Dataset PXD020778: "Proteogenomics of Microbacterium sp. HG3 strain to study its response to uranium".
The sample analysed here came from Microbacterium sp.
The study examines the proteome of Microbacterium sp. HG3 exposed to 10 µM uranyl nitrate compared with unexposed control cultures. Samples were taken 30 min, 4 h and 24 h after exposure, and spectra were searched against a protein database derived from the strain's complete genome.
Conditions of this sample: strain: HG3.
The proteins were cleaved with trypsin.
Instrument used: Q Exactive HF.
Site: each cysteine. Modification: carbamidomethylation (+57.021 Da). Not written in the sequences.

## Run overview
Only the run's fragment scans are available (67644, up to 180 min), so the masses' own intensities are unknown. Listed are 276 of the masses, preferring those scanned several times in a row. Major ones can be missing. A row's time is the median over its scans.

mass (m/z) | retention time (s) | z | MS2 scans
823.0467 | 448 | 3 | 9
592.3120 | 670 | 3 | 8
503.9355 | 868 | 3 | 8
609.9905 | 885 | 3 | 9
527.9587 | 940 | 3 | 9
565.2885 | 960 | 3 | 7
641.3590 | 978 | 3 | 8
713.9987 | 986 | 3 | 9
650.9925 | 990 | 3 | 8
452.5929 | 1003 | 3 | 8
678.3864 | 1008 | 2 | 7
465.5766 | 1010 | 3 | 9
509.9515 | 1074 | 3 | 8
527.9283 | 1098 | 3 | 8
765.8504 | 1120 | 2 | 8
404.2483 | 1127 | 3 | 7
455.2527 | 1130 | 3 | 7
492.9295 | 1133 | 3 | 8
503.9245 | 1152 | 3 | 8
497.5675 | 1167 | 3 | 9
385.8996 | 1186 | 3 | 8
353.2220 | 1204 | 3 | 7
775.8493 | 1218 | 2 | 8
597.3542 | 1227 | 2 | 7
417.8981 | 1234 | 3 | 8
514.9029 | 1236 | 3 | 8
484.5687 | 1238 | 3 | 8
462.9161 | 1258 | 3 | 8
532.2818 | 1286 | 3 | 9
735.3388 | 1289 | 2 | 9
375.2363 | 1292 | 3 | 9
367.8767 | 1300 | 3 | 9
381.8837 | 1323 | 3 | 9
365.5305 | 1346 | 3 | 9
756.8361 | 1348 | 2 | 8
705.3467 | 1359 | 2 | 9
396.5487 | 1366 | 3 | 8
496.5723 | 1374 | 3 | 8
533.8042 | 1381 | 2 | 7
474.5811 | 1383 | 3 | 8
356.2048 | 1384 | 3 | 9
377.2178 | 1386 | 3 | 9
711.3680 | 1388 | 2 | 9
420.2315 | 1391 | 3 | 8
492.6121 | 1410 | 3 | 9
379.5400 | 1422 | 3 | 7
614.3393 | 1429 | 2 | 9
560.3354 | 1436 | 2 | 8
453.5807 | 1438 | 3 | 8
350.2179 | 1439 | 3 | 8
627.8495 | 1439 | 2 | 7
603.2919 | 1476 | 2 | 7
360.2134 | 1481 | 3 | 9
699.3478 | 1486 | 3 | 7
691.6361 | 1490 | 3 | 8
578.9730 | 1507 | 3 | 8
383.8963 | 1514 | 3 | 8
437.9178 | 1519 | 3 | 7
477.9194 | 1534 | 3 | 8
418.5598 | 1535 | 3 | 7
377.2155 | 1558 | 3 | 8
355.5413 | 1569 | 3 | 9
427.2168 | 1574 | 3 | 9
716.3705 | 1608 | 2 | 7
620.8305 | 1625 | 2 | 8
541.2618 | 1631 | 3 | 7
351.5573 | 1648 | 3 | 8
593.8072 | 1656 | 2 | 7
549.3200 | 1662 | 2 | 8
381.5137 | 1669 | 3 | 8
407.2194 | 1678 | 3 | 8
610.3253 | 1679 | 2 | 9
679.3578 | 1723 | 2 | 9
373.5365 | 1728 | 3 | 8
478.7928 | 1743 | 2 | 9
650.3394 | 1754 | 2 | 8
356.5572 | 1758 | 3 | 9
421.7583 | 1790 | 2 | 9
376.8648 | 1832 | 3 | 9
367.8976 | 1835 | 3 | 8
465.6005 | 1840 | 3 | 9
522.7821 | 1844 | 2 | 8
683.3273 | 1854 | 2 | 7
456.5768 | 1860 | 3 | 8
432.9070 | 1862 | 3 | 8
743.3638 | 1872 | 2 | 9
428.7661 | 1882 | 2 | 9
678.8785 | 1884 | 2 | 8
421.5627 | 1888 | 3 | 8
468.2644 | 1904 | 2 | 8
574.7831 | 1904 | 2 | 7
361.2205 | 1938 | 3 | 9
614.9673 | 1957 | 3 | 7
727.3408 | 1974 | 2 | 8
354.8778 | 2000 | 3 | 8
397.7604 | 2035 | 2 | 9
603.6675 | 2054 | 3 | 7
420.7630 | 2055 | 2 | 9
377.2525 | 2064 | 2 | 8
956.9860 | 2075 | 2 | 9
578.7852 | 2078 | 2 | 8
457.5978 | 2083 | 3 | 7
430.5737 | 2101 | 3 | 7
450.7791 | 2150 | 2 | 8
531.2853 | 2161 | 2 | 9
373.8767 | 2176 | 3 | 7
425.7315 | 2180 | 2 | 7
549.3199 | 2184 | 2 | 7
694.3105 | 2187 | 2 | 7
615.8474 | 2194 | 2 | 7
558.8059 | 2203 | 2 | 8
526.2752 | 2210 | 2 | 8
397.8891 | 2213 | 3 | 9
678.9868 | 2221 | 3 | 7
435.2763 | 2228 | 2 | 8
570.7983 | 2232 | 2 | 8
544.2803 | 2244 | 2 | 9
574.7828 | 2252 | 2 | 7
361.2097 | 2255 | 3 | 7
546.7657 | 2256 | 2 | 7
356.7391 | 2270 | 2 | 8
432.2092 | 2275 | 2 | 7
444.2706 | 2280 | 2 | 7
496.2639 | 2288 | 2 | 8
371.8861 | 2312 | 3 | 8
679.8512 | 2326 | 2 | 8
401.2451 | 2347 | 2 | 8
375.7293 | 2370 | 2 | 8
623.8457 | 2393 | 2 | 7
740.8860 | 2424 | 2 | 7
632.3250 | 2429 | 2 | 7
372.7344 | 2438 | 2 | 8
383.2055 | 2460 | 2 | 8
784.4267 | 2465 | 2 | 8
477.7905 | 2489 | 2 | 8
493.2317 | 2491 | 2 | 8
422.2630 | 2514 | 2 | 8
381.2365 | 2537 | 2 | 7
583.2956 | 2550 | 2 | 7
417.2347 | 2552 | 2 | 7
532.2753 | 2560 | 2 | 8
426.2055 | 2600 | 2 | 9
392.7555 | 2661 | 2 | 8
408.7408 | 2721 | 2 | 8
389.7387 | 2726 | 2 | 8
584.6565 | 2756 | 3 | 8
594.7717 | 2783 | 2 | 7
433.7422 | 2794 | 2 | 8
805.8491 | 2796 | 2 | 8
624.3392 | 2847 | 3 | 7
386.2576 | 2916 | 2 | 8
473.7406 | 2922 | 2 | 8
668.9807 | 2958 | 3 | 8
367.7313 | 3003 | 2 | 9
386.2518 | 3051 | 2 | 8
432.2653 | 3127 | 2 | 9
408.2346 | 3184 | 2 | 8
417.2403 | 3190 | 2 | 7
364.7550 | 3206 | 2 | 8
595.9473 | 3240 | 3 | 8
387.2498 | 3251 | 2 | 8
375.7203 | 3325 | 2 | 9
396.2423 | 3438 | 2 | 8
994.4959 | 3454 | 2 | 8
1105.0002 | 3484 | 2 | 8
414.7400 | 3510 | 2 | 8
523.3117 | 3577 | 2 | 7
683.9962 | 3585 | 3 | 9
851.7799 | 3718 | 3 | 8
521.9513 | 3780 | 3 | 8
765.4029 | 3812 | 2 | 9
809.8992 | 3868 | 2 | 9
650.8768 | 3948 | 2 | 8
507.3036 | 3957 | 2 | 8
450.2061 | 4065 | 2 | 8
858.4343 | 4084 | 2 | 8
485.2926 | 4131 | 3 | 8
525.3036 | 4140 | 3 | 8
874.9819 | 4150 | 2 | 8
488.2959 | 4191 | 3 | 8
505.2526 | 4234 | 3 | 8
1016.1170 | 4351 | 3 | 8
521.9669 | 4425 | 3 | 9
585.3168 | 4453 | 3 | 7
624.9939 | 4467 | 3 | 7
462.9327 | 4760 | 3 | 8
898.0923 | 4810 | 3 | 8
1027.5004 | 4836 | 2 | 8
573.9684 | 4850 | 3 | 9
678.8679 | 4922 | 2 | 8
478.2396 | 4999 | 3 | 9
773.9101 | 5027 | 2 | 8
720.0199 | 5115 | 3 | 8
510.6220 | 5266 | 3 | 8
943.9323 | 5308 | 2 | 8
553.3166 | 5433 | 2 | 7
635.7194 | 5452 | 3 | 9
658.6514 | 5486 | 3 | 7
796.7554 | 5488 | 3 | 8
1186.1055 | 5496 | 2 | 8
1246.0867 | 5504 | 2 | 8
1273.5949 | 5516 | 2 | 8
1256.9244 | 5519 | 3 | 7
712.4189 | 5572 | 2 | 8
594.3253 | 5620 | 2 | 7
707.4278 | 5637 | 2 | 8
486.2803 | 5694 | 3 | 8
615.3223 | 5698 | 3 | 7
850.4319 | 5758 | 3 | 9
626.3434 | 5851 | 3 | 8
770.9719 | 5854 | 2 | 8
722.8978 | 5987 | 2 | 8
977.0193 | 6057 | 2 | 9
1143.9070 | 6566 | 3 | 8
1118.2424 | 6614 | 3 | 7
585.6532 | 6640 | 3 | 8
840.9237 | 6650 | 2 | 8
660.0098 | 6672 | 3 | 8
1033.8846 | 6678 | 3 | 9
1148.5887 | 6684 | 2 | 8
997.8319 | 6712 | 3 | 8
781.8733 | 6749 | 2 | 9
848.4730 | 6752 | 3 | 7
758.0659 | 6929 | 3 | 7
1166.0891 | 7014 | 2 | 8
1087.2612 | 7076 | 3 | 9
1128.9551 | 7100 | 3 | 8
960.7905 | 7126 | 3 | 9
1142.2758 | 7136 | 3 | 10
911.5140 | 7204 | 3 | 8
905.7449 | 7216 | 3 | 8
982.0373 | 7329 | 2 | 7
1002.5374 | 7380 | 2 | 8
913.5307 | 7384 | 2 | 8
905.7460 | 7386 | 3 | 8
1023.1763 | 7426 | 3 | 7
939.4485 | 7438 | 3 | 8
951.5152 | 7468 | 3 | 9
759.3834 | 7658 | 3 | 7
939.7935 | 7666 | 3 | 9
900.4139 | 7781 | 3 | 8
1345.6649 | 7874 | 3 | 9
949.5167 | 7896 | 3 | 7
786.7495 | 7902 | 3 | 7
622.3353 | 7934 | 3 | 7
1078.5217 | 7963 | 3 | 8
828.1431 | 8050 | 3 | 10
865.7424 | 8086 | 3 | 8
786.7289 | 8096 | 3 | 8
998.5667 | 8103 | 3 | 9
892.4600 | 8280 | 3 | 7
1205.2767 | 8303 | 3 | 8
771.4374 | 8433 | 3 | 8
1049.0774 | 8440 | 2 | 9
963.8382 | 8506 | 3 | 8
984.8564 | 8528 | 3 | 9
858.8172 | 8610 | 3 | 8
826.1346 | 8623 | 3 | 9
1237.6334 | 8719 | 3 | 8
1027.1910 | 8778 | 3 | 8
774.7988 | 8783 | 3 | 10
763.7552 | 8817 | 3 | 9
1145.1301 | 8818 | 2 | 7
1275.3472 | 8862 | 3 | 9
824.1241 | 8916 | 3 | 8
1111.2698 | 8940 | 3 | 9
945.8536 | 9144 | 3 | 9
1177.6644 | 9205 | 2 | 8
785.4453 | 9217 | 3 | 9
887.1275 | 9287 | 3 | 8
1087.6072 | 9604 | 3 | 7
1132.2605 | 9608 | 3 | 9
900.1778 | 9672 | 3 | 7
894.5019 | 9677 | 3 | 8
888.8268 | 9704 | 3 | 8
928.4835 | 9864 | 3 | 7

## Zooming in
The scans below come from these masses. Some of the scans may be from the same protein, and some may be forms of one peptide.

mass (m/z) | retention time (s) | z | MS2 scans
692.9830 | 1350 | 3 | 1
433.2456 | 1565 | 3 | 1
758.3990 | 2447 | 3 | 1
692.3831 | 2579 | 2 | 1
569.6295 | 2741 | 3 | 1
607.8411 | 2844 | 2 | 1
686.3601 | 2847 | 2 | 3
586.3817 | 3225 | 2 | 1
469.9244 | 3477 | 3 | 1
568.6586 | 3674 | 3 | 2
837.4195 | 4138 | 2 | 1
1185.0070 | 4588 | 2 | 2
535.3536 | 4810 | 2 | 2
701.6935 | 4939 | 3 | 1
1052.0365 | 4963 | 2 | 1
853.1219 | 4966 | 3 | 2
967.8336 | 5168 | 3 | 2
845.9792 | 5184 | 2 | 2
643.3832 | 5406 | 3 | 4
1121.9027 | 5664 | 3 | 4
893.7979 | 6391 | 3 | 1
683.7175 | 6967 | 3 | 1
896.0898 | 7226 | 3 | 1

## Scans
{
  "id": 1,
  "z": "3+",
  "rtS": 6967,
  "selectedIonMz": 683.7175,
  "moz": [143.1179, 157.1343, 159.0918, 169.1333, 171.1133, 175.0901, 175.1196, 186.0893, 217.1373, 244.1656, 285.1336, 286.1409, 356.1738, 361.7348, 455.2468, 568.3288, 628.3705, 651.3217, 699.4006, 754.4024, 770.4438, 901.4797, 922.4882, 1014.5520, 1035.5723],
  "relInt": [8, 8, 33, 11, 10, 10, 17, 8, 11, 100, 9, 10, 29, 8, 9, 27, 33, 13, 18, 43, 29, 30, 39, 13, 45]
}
Ion assignments:
143.1179,int AV-CO
159.0918,imm W
171.1133,int AV
244.1656,y2
285.1336,b2
286.1409,int GLD
356.1738,b3
455.2468,b4
568.3288,b5
628.3705,y6
699.4006,y7
754.4024,b6
770.4438,y8
901.4797,y9
922.4882,b8
1014.5520,y10
1035.5723,b9
First choice: FHAVIWPALLMAAGLDVPK
Probability: 99%

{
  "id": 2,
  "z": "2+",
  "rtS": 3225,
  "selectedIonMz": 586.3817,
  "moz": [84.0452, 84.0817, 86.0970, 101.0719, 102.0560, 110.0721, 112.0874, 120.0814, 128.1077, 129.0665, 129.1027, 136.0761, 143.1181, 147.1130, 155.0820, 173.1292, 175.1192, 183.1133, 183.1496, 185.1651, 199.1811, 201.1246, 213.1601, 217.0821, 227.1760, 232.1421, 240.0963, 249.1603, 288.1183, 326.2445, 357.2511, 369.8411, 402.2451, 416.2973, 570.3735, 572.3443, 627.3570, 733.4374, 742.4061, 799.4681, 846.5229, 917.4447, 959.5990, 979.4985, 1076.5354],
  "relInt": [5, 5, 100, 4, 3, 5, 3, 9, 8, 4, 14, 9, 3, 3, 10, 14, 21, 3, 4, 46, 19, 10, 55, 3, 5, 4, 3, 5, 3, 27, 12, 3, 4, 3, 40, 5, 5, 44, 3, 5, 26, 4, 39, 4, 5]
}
Ion assignments:
84.0817,imm K-NH3
86.0970,imm L/I
112.0874,imm R-NH3
136.0761,imm Y
175.1192,y1
185.1651,a2
199.1811,int LI-CO
213.1601,b2
227.1760,int LI
232.1421,y2
326.2445,b3
570.3735,y5
733.4374,y6
846.5229,y7
959.5990,y8
First choice: IVLIYPLKGR
Probability: 99%

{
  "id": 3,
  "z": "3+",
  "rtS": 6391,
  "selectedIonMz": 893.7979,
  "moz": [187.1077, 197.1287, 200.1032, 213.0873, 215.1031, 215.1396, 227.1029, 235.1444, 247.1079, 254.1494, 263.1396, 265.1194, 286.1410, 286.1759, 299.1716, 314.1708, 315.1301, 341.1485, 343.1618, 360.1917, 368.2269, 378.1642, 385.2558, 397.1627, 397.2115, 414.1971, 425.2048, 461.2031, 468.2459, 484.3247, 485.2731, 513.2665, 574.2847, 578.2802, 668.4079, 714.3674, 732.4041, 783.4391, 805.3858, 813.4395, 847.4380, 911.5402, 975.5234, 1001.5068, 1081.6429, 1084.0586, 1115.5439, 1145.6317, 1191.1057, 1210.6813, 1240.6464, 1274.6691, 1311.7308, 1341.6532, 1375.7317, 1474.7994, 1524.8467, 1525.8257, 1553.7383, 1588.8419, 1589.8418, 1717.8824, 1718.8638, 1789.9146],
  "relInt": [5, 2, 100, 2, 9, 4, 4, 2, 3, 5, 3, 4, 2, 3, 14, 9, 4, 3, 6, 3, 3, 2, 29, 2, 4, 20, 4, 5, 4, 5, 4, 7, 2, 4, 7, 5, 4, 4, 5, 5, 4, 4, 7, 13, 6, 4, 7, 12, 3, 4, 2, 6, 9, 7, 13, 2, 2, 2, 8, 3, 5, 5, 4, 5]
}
Ion assignments:
187.1077,int VD-CO
197.1287,int VP
200.1032,b2
215.1031,int VD
215.1396,int TL
235.1444,int VY-CO
247.1079,int YT-H2O
263.1396,int VY
265.1194,int YT
286.1759,int TLA
299.1716,b3
314.1708,int VDV
343.1618,int QVD
368.2269,y3-NH3
378.1642,int DVY
385.2558,y3
414.1971,b4
484.3247,y4
485.2731,a5
513.2665,b5
668.4079,y6-CH4SO
732.4041,y6
783.4391,y7-CH4SO
847.4380,y7
975.5234,y8
1081.6429,y10-CH4SO
1084.0586,y19²⁺
1145.6317,y10
1191.1057,y21²⁺
1210.6813,y11-CH4SO
1240.6464,y22²⁺
1274.6691,y11
1311.7308,y12-CH4SO
1375.7317,y12
1474.7994,y13
1525.8257,y14-CH4SO
1589.8418,y14
1718.8638,y15
1789.9146,y16
First choice: AQVDVYTLAEDVTEGLKDM[Oxidation]TVPLR
Probability: 90%

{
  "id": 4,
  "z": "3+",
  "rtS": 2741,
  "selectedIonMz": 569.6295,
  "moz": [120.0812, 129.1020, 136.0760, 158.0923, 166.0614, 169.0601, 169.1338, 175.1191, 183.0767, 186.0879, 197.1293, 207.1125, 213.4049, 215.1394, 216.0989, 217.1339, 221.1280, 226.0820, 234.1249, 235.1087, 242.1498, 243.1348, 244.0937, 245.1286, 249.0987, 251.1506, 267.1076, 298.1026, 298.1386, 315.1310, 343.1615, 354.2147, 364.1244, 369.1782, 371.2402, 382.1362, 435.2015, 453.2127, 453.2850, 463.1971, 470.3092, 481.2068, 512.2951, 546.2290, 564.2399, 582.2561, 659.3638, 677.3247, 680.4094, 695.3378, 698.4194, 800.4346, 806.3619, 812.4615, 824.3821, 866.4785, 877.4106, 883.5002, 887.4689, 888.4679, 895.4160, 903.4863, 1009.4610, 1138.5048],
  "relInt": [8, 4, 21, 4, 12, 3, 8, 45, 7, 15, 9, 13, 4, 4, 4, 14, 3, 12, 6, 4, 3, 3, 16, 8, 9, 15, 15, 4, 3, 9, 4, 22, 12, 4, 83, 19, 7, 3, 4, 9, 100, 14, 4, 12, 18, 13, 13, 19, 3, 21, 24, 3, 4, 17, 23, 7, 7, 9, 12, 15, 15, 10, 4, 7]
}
Ion assignments:
158.0923,y1-NH3
169.1338,int VP-CO
175.1191,y1
186.0879,int AN
197.1293,int VP
215.1394,int TL
216.0989,int NE-CO
226.0820,int NE-H2O
243.1348,int LE
244.0937,int NE
249.0987,b2-H2O
267.1076,b2
315.1310,int EAN
343.1615,int NEV
354.2147,y3-NH3
364.1244,b3-H2O
371.2402,y3
382.1362,b3
453.2127,a4
453.2850,y4-NH3
463.1971,b4-H2O
470.3092,y4
481.2068,b4
564.2399,b5-H2O
582.2561,b5
677.3247,b6-H2O
680.4094,y6-H2O
695.3378,b6
698.4194,y6
806.3619,b7-H2O
812.4615,y7
824.3821,b7
866.4785,y8-NH3
877.4106,b8-H2O
883.5002,y8
895.4160,b8
1009.4610,b9
1138.5048,b10
First choice: EHDVTLEANEVVPVR
Probability: 99%

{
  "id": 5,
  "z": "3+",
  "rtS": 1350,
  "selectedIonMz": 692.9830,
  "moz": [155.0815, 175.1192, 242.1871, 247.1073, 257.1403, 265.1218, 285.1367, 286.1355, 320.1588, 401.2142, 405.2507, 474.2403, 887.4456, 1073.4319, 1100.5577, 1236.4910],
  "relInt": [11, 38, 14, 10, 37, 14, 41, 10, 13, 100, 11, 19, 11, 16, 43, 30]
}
Ion assignments:
175.1192,y1
242.1871,b2
401.2142,y3
405.2507,b3
1073.4319,y9
1236.4910,y10
First choice: IKYTATYYDASM[Oxidation]HDPER
Probability: 90%

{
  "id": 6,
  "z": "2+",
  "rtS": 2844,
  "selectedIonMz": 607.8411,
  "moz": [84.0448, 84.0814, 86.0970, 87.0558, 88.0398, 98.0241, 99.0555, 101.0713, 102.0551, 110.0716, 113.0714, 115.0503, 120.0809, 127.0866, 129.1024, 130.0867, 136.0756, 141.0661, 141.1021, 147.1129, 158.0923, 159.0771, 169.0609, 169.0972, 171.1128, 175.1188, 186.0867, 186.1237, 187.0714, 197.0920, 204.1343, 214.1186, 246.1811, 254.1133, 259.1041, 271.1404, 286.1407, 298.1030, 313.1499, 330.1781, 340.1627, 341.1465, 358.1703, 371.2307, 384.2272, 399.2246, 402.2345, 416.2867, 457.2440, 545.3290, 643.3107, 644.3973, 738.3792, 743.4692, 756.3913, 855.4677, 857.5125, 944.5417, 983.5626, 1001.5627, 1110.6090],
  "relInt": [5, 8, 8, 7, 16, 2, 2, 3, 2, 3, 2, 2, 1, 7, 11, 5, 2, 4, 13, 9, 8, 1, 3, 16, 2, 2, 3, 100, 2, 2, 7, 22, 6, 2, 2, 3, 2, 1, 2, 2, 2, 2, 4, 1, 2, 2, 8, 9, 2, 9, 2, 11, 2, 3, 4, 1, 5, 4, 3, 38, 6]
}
Ion assignments:
84.0448,imm E-H2O
84.0814,imm K-NH3
86.0970,imm L/I
87.0558,a1
102.0551,imm E
129.1024,y1-H2O
130.0867,y1-NH3
147.1129,y1
159.0771,int EG-CO
169.0609,int EG-H2O
171.1128,int GI
186.1237,a2
187.0714,int EG
197.0920,b2-NH3
214.1186,b2
246.1811,y2
254.1133,b3-NH3
259.1041,int GSN
271.1404,b3
286.1407,int VEG
330.1781,a4
340.1627,b4-H2O
341.1465,b4-NH3
358.1703,b4
399.2246,int VEGI
416.2867,y4
545.3290,y5
644.3973,y6
743.4692,y7
857.5125,y8
944.5417,y9
1001.5627,y10
First choice: NVGSNVVEGIVK
Probability: 99%

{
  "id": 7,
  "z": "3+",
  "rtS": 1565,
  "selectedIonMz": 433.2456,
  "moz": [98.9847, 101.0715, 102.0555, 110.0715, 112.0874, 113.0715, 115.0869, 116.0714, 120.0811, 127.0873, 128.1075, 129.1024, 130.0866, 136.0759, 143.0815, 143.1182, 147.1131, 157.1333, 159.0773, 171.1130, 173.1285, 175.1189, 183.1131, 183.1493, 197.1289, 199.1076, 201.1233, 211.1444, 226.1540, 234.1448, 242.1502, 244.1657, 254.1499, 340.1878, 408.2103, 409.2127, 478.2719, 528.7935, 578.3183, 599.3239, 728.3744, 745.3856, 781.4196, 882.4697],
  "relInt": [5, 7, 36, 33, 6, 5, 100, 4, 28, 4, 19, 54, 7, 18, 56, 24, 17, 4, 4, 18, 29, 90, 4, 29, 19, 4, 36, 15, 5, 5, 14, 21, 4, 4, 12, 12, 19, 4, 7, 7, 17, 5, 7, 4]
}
Ion assignments:
102.0555,imm E
112.0874,imm R-NH3
115.0869,a2
143.0815,b2
175.1189,y1
242.1502,b3
340.1878,int PIE
478.2719,y8²⁺
528.7935,y9²⁺
599.3239,y5-NH3
728.3744,y6-NH3
First choice: AAVTPIEGIRDR
Probability: 90%

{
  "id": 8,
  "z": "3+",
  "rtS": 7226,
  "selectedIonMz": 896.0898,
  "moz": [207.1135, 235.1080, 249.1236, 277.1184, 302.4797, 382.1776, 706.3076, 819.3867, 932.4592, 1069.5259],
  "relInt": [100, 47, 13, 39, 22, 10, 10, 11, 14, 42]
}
Ion assignments:
207.1135,a2
235.1080,b2
249.1236,int FE-CO
277.1184,int FE
382.1776,b3
706.3076,y6
819.3867,y7
932.4592,y8
1069.5259,y9
First choice: SFFEADTSLDDLYLHLLEESGER
Probability: 90%

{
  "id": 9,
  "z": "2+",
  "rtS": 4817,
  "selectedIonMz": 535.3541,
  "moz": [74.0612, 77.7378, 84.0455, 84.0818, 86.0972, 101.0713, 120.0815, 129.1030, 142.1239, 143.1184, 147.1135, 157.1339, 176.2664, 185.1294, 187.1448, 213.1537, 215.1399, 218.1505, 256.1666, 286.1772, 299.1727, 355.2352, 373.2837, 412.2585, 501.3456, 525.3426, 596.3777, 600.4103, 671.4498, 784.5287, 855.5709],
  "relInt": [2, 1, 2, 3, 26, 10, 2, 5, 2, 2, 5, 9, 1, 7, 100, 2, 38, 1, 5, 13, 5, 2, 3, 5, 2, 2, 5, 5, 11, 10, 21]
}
Ion assignments:
74.0612,a1
84.0455,imm Q-NH3
84.0818,imm K-NH3
86.0972,imm L/I
101.0713,imm Q
129.1030,y1-H2O
147.1135,y1
157.1339,int LA-CO
185.1294,int LA
187.1448,a2
215.1399,b2
256.1666,int ALA
286.1772,b3
299.1727,int AVQ
355.2352,int QLL
373.2837,y3
412.2585,int LAVQ
501.3456,y4
600.4103,y5
671.4498,y6
784.5287,y7
855.5709,y8
First choice: TLALAVQLLK
Probability: 99%

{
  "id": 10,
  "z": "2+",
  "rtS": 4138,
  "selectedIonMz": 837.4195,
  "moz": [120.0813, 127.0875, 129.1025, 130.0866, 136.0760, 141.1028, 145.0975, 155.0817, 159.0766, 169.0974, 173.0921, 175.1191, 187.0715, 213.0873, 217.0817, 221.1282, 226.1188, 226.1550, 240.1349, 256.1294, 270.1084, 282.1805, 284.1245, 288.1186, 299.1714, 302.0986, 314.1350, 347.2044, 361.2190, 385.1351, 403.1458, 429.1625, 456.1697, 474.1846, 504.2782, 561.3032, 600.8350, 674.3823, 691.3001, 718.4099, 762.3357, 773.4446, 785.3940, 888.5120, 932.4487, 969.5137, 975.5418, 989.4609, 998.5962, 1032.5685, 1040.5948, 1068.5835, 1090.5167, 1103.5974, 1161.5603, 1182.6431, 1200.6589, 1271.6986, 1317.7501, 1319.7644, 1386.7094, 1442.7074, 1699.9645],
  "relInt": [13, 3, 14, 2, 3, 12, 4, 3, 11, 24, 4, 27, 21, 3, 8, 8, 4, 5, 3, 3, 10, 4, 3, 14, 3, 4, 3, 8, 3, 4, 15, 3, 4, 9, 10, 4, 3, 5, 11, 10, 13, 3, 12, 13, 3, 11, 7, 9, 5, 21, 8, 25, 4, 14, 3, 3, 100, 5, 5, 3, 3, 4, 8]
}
Ion assignments:
141.1028,int AP-CO
145.0975,int AT-CO
155.0817,int AT-H2O
159.0766,a2
169.0974,int AP
173.0921,int AT
175.1191,y1
187.0715,b2
217.0817,int TD
226.1188,int PAG
240.1349,int APA
270.1084,b3-H2O
284.1245,int DAP
288.1186,b3
385.1351,b4-H2O
403.1458,b4
456.1697,b5-H2O
474.1846,b5
504.2782,y4
600.8350,y12²⁺
718.4099,y6
888.5120,y8
975.5418,y9
1032.5685,y10
1103.5974,y11
1182.6431,y12-H2O
1200.6589,y12
1271.6986,y13
1386.7094,y14
First choice: DATDAPAGSGLTITLDR
Probability: 99%
Probably mixed in: RGDLNSAAIAVPAIATGGIAGGDDATR (3+), giving y3 347.2044, y7 691.3001, y8 762.3357, b8 785.3940, y10 932.4487, b10 969.5137, y11 989.4609, b11 1068.5835, y12 1090.5167

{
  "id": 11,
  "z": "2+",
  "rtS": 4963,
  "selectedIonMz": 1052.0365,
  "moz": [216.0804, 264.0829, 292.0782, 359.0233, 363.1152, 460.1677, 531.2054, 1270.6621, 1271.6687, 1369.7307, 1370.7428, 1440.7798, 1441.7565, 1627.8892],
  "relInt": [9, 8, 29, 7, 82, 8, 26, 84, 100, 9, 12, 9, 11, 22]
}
Ion assignments:
264.0829,a2
292.0782,b2
363.1152,b3
1270.6621,y13
1271.6687,y13 M+1
1369.7307,y14
1370.7428,y14 M+1
1440.7798,y15
First choice: CMAISVAVPVGQETADALAAK as its M+1 isotope
Probability: 90%

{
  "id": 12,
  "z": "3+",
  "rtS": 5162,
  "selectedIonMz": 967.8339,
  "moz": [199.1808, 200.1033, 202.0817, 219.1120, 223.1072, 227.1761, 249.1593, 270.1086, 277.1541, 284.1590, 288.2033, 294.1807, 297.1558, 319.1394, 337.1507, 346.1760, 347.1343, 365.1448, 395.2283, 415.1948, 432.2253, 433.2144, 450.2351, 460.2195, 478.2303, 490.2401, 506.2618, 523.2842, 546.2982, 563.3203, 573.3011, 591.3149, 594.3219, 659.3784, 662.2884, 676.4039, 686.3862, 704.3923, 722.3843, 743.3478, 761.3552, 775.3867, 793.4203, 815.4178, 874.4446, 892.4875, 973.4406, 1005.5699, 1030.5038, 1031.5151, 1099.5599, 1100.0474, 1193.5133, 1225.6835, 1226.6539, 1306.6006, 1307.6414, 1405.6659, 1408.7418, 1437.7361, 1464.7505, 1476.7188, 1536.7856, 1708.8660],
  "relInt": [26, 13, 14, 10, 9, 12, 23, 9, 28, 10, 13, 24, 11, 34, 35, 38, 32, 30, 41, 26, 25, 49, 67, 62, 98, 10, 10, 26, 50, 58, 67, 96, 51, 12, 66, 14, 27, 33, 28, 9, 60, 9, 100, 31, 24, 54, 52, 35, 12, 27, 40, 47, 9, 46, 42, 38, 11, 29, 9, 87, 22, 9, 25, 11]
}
Ion assignments:
199.1808,int LI-CO
200.1033,int AQ
202.0817,b3
227.1761,int LI
270.1086,int PDG
277.1541,y2-NH3
294.1807,y2
337.1507,a4
347.1343,b4-H2O
365.1448,b4
395.2283,y3
450.2351,a5
460.2195,b5-H2O
478.2303,b5
490.2401,int PPGHT
506.2618,y4-NH3
523.2842,y4
563.3203,a6
573.3011,b6-H2O
591.3149,b6
594.3219,y5
676.4039,a7
686.3862,b7-H2O
704.3923,b7
722.3843,y6
793.4203,y7
892.4875,y8
1005.5699,y9
1099.5599,y21²⁺
1437.7361,y13
1464.7505,b15
1536.7856,y14
1708.8660,y16
First choice: GGSYLILPPGHTGDVPDGYLVAQAQTFK
Probability: 99%

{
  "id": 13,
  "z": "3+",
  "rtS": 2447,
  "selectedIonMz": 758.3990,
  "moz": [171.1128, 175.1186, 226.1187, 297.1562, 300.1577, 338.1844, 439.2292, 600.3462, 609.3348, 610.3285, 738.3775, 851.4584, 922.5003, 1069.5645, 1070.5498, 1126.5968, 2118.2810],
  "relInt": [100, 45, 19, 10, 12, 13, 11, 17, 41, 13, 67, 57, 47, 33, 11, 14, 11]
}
Ion assignments:
171.1128,b2
175.1186,y1
226.1187,int PQ
297.1562,int PQA
300.1577,int ALD
338.1844,y2
439.2292,y3
609.3348,y5
738.3775,y6
851.4584,y7
922.5003,y8
1069.5645,b10
First choice: VALDEAREGKGPQAIEAVTYR
Probability: 99%

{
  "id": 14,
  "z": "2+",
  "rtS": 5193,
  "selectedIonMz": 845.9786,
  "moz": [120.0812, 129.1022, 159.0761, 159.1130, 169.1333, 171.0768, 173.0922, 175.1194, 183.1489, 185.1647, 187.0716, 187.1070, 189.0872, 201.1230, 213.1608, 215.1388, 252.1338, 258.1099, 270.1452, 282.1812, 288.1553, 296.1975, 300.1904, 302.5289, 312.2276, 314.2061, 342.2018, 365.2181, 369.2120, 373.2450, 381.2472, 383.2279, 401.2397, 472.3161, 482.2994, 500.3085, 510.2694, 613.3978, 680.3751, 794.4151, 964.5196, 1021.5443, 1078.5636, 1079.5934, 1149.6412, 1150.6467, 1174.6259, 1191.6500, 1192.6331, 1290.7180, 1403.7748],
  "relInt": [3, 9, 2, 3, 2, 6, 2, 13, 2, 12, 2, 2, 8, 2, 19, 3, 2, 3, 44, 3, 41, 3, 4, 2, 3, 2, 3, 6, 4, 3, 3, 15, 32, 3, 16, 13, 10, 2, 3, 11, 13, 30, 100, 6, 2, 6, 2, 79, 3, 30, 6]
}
Ion assignments:
120.0812,imm F
159.1130,int SV-CO
171.0768,b2-H2O
175.1194,y1
185.1647,int VL-CO
187.1070,int SV
189.0872,b2
201.1230,int IS
213.1608,int VL
270.1452,b3-H2O
282.1812,int SVL-H2O
288.1553,b3
300.1904,int SVL
312.2276,int VLV
373.2450,a4
383.2279,b4-H2O
401.2397,b4
472.3161,a5
482.2994,b5-H2O
500.3085,b5
510.2694,y4
613.3978,b6
680.3751,y6
794.4151,y7
964.5196,y9
1021.5443,y10
1078.5636,y11
1174.6259,y12-NH3
1191.6500,y12
1290.7180,y13
First choice: TSVLVIGGGINGISTFR
Probability: 99%

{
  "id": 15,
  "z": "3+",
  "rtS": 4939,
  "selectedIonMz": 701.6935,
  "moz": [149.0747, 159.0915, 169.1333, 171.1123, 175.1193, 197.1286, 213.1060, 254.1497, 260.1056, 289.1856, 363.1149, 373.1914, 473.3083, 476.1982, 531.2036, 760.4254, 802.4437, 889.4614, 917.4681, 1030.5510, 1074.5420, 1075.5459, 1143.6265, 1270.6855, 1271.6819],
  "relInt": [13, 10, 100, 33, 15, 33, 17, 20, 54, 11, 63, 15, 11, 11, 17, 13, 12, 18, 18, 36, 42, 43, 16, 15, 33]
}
Ion assignments:
254.1497,int PVG
289.1856,y3
363.1149,b3
473.3083,y5
476.1982,b4
760.4254,y8
889.4614,y9
1074.5420,y11
1075.5459,y11 M+1
First choice: CMAISVAVPVGQETADALAAK as its M+1 isotope
Probability: 90%

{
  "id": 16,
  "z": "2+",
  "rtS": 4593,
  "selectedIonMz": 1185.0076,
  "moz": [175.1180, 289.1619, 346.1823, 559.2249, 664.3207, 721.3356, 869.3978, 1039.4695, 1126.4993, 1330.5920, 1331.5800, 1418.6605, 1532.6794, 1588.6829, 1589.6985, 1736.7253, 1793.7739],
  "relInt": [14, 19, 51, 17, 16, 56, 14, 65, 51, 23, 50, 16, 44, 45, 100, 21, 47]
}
Ion assignments: no assignments
First choice: no confident match

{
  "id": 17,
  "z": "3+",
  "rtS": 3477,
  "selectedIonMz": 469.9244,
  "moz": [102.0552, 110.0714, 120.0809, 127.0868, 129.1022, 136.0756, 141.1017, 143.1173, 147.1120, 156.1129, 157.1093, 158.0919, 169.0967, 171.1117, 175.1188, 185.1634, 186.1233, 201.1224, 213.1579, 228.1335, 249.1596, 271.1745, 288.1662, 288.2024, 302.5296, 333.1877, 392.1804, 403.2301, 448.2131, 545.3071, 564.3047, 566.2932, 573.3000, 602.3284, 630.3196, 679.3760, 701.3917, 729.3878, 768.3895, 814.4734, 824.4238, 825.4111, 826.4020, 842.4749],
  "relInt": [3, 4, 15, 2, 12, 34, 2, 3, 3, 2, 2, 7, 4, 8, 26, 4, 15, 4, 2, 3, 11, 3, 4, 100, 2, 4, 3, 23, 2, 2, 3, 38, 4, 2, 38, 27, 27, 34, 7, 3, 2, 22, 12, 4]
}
Ion assignments:
102.0552,imm E
136.0756,imm Y
157.1093,y1-H2O
158.0919,y1-NH3
175.1188,y1
185.1634,int VL-CO
213.1579,int VL
271.1745,y2-NH3
288.2024,y2
392.1804,int LYD
403.2301,y3
545.3071,a5
566.2932,y4
573.3000,b5
602.3284,a6
630.3196,b6
679.3760,y5
701.3917,a7
729.3878,b7
814.4734,a8
842.4749,b8
First choice: SSRLEGVLYDLR
Probability: 99%

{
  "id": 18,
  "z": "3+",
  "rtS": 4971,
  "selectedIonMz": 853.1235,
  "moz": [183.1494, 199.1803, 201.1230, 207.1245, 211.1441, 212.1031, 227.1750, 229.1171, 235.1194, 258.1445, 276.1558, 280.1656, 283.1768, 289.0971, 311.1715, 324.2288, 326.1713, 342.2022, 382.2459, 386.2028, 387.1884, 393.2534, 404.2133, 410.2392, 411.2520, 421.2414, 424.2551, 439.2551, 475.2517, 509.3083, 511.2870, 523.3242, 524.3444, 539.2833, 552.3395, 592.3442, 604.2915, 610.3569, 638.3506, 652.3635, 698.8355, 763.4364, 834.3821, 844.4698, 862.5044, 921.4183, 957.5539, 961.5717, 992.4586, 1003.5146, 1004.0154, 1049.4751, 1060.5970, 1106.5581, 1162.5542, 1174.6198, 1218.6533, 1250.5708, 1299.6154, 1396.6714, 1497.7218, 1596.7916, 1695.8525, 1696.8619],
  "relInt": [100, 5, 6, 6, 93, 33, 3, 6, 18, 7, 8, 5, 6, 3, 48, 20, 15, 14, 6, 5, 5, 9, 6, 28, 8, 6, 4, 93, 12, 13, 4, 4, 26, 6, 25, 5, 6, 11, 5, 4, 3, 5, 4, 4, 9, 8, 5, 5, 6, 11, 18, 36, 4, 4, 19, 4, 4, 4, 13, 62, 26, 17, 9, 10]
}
Ion assignments:
183.1494,a2
199.1803,int LL-CO
201.1230,int VT
207.1245,int PH-CO
211.1441,b2
212.1031,int PN
227.1750,int LL
229.1171,int LD
235.1194,int PH
258.1445,y2-H2O
276.1558,y2
311.1715,int PNV
324.2288,b3
326.1713,int DLP
342.2022,int LLD
386.2028,y3-H2O
387.1884,y3-NH3
404.2133,y3
410.2392,int PNVV
421.2414,b4-H2O
424.2551,int LPNV
439.2551,b4
475.2517,y4
509.3083,int PNVVV
524.3444,a5
552.3395,b5
604.2915,y5
610.3569,int PNVVVT
698.8355,y13²⁺
763.4364,b7
834.3821,y7
862.5044,b8
921.4183,y8
961.5717,b9
992.4586,y9
1003.5146,y19²⁺
1004.0154,y19²⁺ M+1
1049.4751,y10
1162.5542,y11
1299.6154,y12
1396.6714,y13
1497.7218,y14
1596.7916,y15
1695.8525,y16
1696.8619,y16 M+1
First choice: PLLDLPNVVVTPHLGASTEEAQEK
Probability: 90%

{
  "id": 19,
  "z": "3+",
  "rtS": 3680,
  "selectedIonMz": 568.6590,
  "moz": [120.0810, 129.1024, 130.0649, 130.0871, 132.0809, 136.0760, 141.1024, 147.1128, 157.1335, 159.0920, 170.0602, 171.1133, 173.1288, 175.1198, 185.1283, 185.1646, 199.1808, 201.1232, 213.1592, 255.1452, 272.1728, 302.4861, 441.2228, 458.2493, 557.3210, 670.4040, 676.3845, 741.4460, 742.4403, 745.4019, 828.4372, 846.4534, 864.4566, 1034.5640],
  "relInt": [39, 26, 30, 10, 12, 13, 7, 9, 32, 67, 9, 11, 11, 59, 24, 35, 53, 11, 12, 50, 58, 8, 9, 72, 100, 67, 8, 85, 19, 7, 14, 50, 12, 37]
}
Ion assignments:
157.1335,int LA-CO
159.0920,imm W
171.1133,int VA
173.1288,int TV-CO
175.1198,y1
185.1283,int LA
185.1646,a2
201.1232,int TV
213.1592,b2
255.1452,y2-NH3
272.1728,y2
441.2228,y3-NH3
458.2493,y3
557.3210,y4
670.4040,y5
676.3845,b7
741.4460,y6
745.4019,b8-H2O
846.4534,b9-H2O
864.4566,b9
1034.5640,b11
First choice: VLAHGPTSTVALVWPR
Probability: 99%

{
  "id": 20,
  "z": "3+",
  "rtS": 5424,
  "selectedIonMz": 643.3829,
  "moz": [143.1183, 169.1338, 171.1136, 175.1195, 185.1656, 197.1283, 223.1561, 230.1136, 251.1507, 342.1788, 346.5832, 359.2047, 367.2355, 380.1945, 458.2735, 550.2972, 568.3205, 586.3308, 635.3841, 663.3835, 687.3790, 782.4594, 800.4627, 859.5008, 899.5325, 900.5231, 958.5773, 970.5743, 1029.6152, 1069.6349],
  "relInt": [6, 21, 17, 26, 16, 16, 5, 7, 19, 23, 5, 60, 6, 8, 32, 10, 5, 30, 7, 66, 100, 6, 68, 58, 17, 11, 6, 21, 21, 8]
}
Ion assignments:
143.1183,int LG-CO
169.1338,int PV-CO
171.1136,int LG
175.1195,y1
197.1283,int PV
223.1561,a2
230.1136,int TQ
251.1507,b2
342.1788,y3-NH3
359.2047,y3
367.2355,int GLPV
380.1945,b3
458.2735,y4
550.2972,b5
568.3205,y5-H2O
586.3308,y5
635.3841,a6
663.3835,b6
687.3790,y6
782.4594,y7-H2O
800.4627,y7
859.5008,b8
899.5325,y8
958.5773,b9
970.5743,y9
1029.6152,b10
1069.6349,y10
First choice: LHELGLPVVAVLTQVPSR
Probability: 99%

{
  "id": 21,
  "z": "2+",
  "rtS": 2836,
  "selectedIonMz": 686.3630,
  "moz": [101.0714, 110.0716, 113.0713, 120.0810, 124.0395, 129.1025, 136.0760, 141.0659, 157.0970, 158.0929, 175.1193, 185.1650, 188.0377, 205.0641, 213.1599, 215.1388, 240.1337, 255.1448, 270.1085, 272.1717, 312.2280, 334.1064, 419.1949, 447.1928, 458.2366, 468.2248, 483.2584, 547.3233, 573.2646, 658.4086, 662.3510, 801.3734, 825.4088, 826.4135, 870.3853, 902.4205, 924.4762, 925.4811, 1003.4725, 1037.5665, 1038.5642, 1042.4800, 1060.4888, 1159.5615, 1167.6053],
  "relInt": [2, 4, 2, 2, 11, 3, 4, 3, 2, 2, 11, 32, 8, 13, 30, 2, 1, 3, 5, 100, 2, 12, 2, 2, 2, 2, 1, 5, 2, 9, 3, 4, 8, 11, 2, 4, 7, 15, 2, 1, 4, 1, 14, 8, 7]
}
Ion assignments:
129.1025,int VG-CO
157.0970,int VG
158.0929,y1-NH3
175.1193,y1
185.1650,a2
213.1599,b2
255.1448,y2-NH3
272.1717,y2
312.2280,b3
458.2366,y4
573.2646,y5
801.3734,y7
902.4205,y8
1003.4725,y9
1042.4800,y10-H2O
1060.4888,y10
1159.5615,y11
First choice: VLVGTTDIDADPR
Probability: 99%
Probably mixed in: GM[Oxidation]EIVYDTASLR (2+), giving b2 205.0641, b3 334.1064, b4 447.1928, y5 547.3233, y6 662.3510, y7 825.4088, y8 924.4762, y9 1037.5665

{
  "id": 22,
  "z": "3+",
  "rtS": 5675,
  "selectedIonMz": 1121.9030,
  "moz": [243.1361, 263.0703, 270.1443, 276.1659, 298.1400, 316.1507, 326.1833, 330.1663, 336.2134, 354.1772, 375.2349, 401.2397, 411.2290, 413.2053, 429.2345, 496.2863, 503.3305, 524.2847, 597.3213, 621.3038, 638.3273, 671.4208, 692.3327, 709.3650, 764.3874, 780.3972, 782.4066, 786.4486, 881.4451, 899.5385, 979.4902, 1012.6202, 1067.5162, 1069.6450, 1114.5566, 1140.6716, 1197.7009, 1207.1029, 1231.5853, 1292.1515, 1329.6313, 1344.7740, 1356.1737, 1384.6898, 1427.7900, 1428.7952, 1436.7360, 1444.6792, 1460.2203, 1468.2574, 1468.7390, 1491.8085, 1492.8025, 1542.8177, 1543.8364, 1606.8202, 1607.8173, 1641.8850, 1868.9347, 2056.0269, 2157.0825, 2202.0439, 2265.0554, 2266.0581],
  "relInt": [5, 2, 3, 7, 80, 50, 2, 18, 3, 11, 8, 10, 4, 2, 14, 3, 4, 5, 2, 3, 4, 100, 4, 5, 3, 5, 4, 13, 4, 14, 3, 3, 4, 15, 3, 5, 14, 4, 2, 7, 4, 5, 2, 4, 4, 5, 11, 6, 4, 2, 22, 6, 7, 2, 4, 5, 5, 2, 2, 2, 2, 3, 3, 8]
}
Ion assignments:
243.1361,int EL
263.0703,int DM[Oxidation]
276.1659,y2
298.1400,b3-H2O
316.1507,b3
330.1663,int SEL
336.2134,y6²⁺
354.1772,int PAGQ
375.2349,y3
401.2397,a4
411.2290,b4-H2O
429.2345,b4
503.3305,y4
524.2847,int PAGQGL
597.3213,b6
671.4208,y6
764.3874,b8-H2O
782.4066,b8
786.4486,y7
899.5385,y8
1012.6202,y9
1069.6450,y10
1140.6716,y11
1197.7009,y12
1344.7740,y13
1468.2574,y29²⁺
1491.8085,y14
1492.8025,y14 M+1
1606.8202,y15
1607.8173,y15 M+1
1868.9347,y17
First choice: VSELPAGQGLNAATGEYVDM[Oxidation]FGAGIIDPAKVTR
Probability: 99%

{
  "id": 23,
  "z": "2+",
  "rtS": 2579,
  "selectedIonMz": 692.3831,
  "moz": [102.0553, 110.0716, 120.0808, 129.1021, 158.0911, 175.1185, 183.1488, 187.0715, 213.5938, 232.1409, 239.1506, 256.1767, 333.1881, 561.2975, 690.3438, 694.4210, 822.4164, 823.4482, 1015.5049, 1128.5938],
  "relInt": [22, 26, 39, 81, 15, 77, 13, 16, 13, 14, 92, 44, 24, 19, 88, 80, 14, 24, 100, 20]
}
Ion assignments:
102.0553,imm E
158.0911,y1-NH3
175.1185,y1
239.1506,b2-NH3
256.1767,b2
333.1881,y3
561.2975,y5
690.3438,y6
694.4210,b6
1015.5049,y9
1128.5938,y10
First choice: VRIPLDEVESAR
Probability: 99%

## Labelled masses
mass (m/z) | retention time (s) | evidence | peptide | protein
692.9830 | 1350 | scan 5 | IKYTATYYDASM[Oxidation]HDPER | Glycerol-3-phosphate dehydrogenase (A0A4Y4B6K1)
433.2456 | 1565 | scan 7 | AAVTPIEGIRDR | -
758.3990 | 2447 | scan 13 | VALDEAREGKGPQAIEAVTYR | -
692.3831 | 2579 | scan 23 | VRIPLDEVESAR | -
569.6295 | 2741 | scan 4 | EHDVTLEANEVVPVR | -
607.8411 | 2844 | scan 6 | NVGSNVVEGIVK | -
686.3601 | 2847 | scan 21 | VLVGTTDIDADPR | Glycerol-3-phosphate dehydrogenase (A0A4Y4B6K1)
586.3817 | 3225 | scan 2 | IVLIYPLKGR | Glycerol-3-phosphate dehydrogenase (A0A4Y4B6K1)
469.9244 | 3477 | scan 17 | SSRLEGVLYDLR | -
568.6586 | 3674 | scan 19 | VLAHGPTSTVALVWPR | -
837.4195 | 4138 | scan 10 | DATDAPAGSGLTITLDR | -
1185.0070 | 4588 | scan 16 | unlabelled | -
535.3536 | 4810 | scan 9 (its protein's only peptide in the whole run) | TLALAVQLLK | Phosphoribosyltransferase (A0ACD4B9K3) (rests on one peptide)
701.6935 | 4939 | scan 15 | CMAISVAVPVGQETADALAAK as its M+1 isotope | methylmalonate-semialdehyde dehydrogenase (CoA acylating) (A0AAD3ZZ49)
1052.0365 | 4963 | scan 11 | CMAISVAVPVGQETADALAAK as its M+1 isotope | methylmalonate-semialdehyde dehydrogenase (CoA acylating) (A0AAD3ZZ49)
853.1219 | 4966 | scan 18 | PLLDLPNVVVTPHLGASTEEAQEK | -
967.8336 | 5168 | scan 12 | GGSYLILPPGHTGDVPDGYLVAQAQTFK | -
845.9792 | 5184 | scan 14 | TSVLVIGGGINGISTFR | Glycerol-3-phosphate dehydrogenase (A0A4Y4B6K1)
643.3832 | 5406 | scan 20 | LHELGLPVVAVLTQVPSR | -
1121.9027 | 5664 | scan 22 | VSELPAGQGLNAATGEYVDM[Oxidation]FGAGIIDPAKVTR | -
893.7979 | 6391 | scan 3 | AQVDVYTLAEDVTEGLKDM[Oxidation]TVPLR | -
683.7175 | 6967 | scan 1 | FHAVIWPALLMAAGLDVPK | -
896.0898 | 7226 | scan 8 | SFFEADTSLDDLYLHLLEESGER | Tyrosine-protein phosphatase (A0AAJ5SJW3)

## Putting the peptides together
- Scans 2, 5, 14 and 21: 4 peptides of Glycerol-3-phosphate dehydrogenase (MLI01_07490, A0A4Y4B6K1, Microbacterium maritypicum). These scans cover residues 23-39, 179-195 and 300-322 of its 569 residues.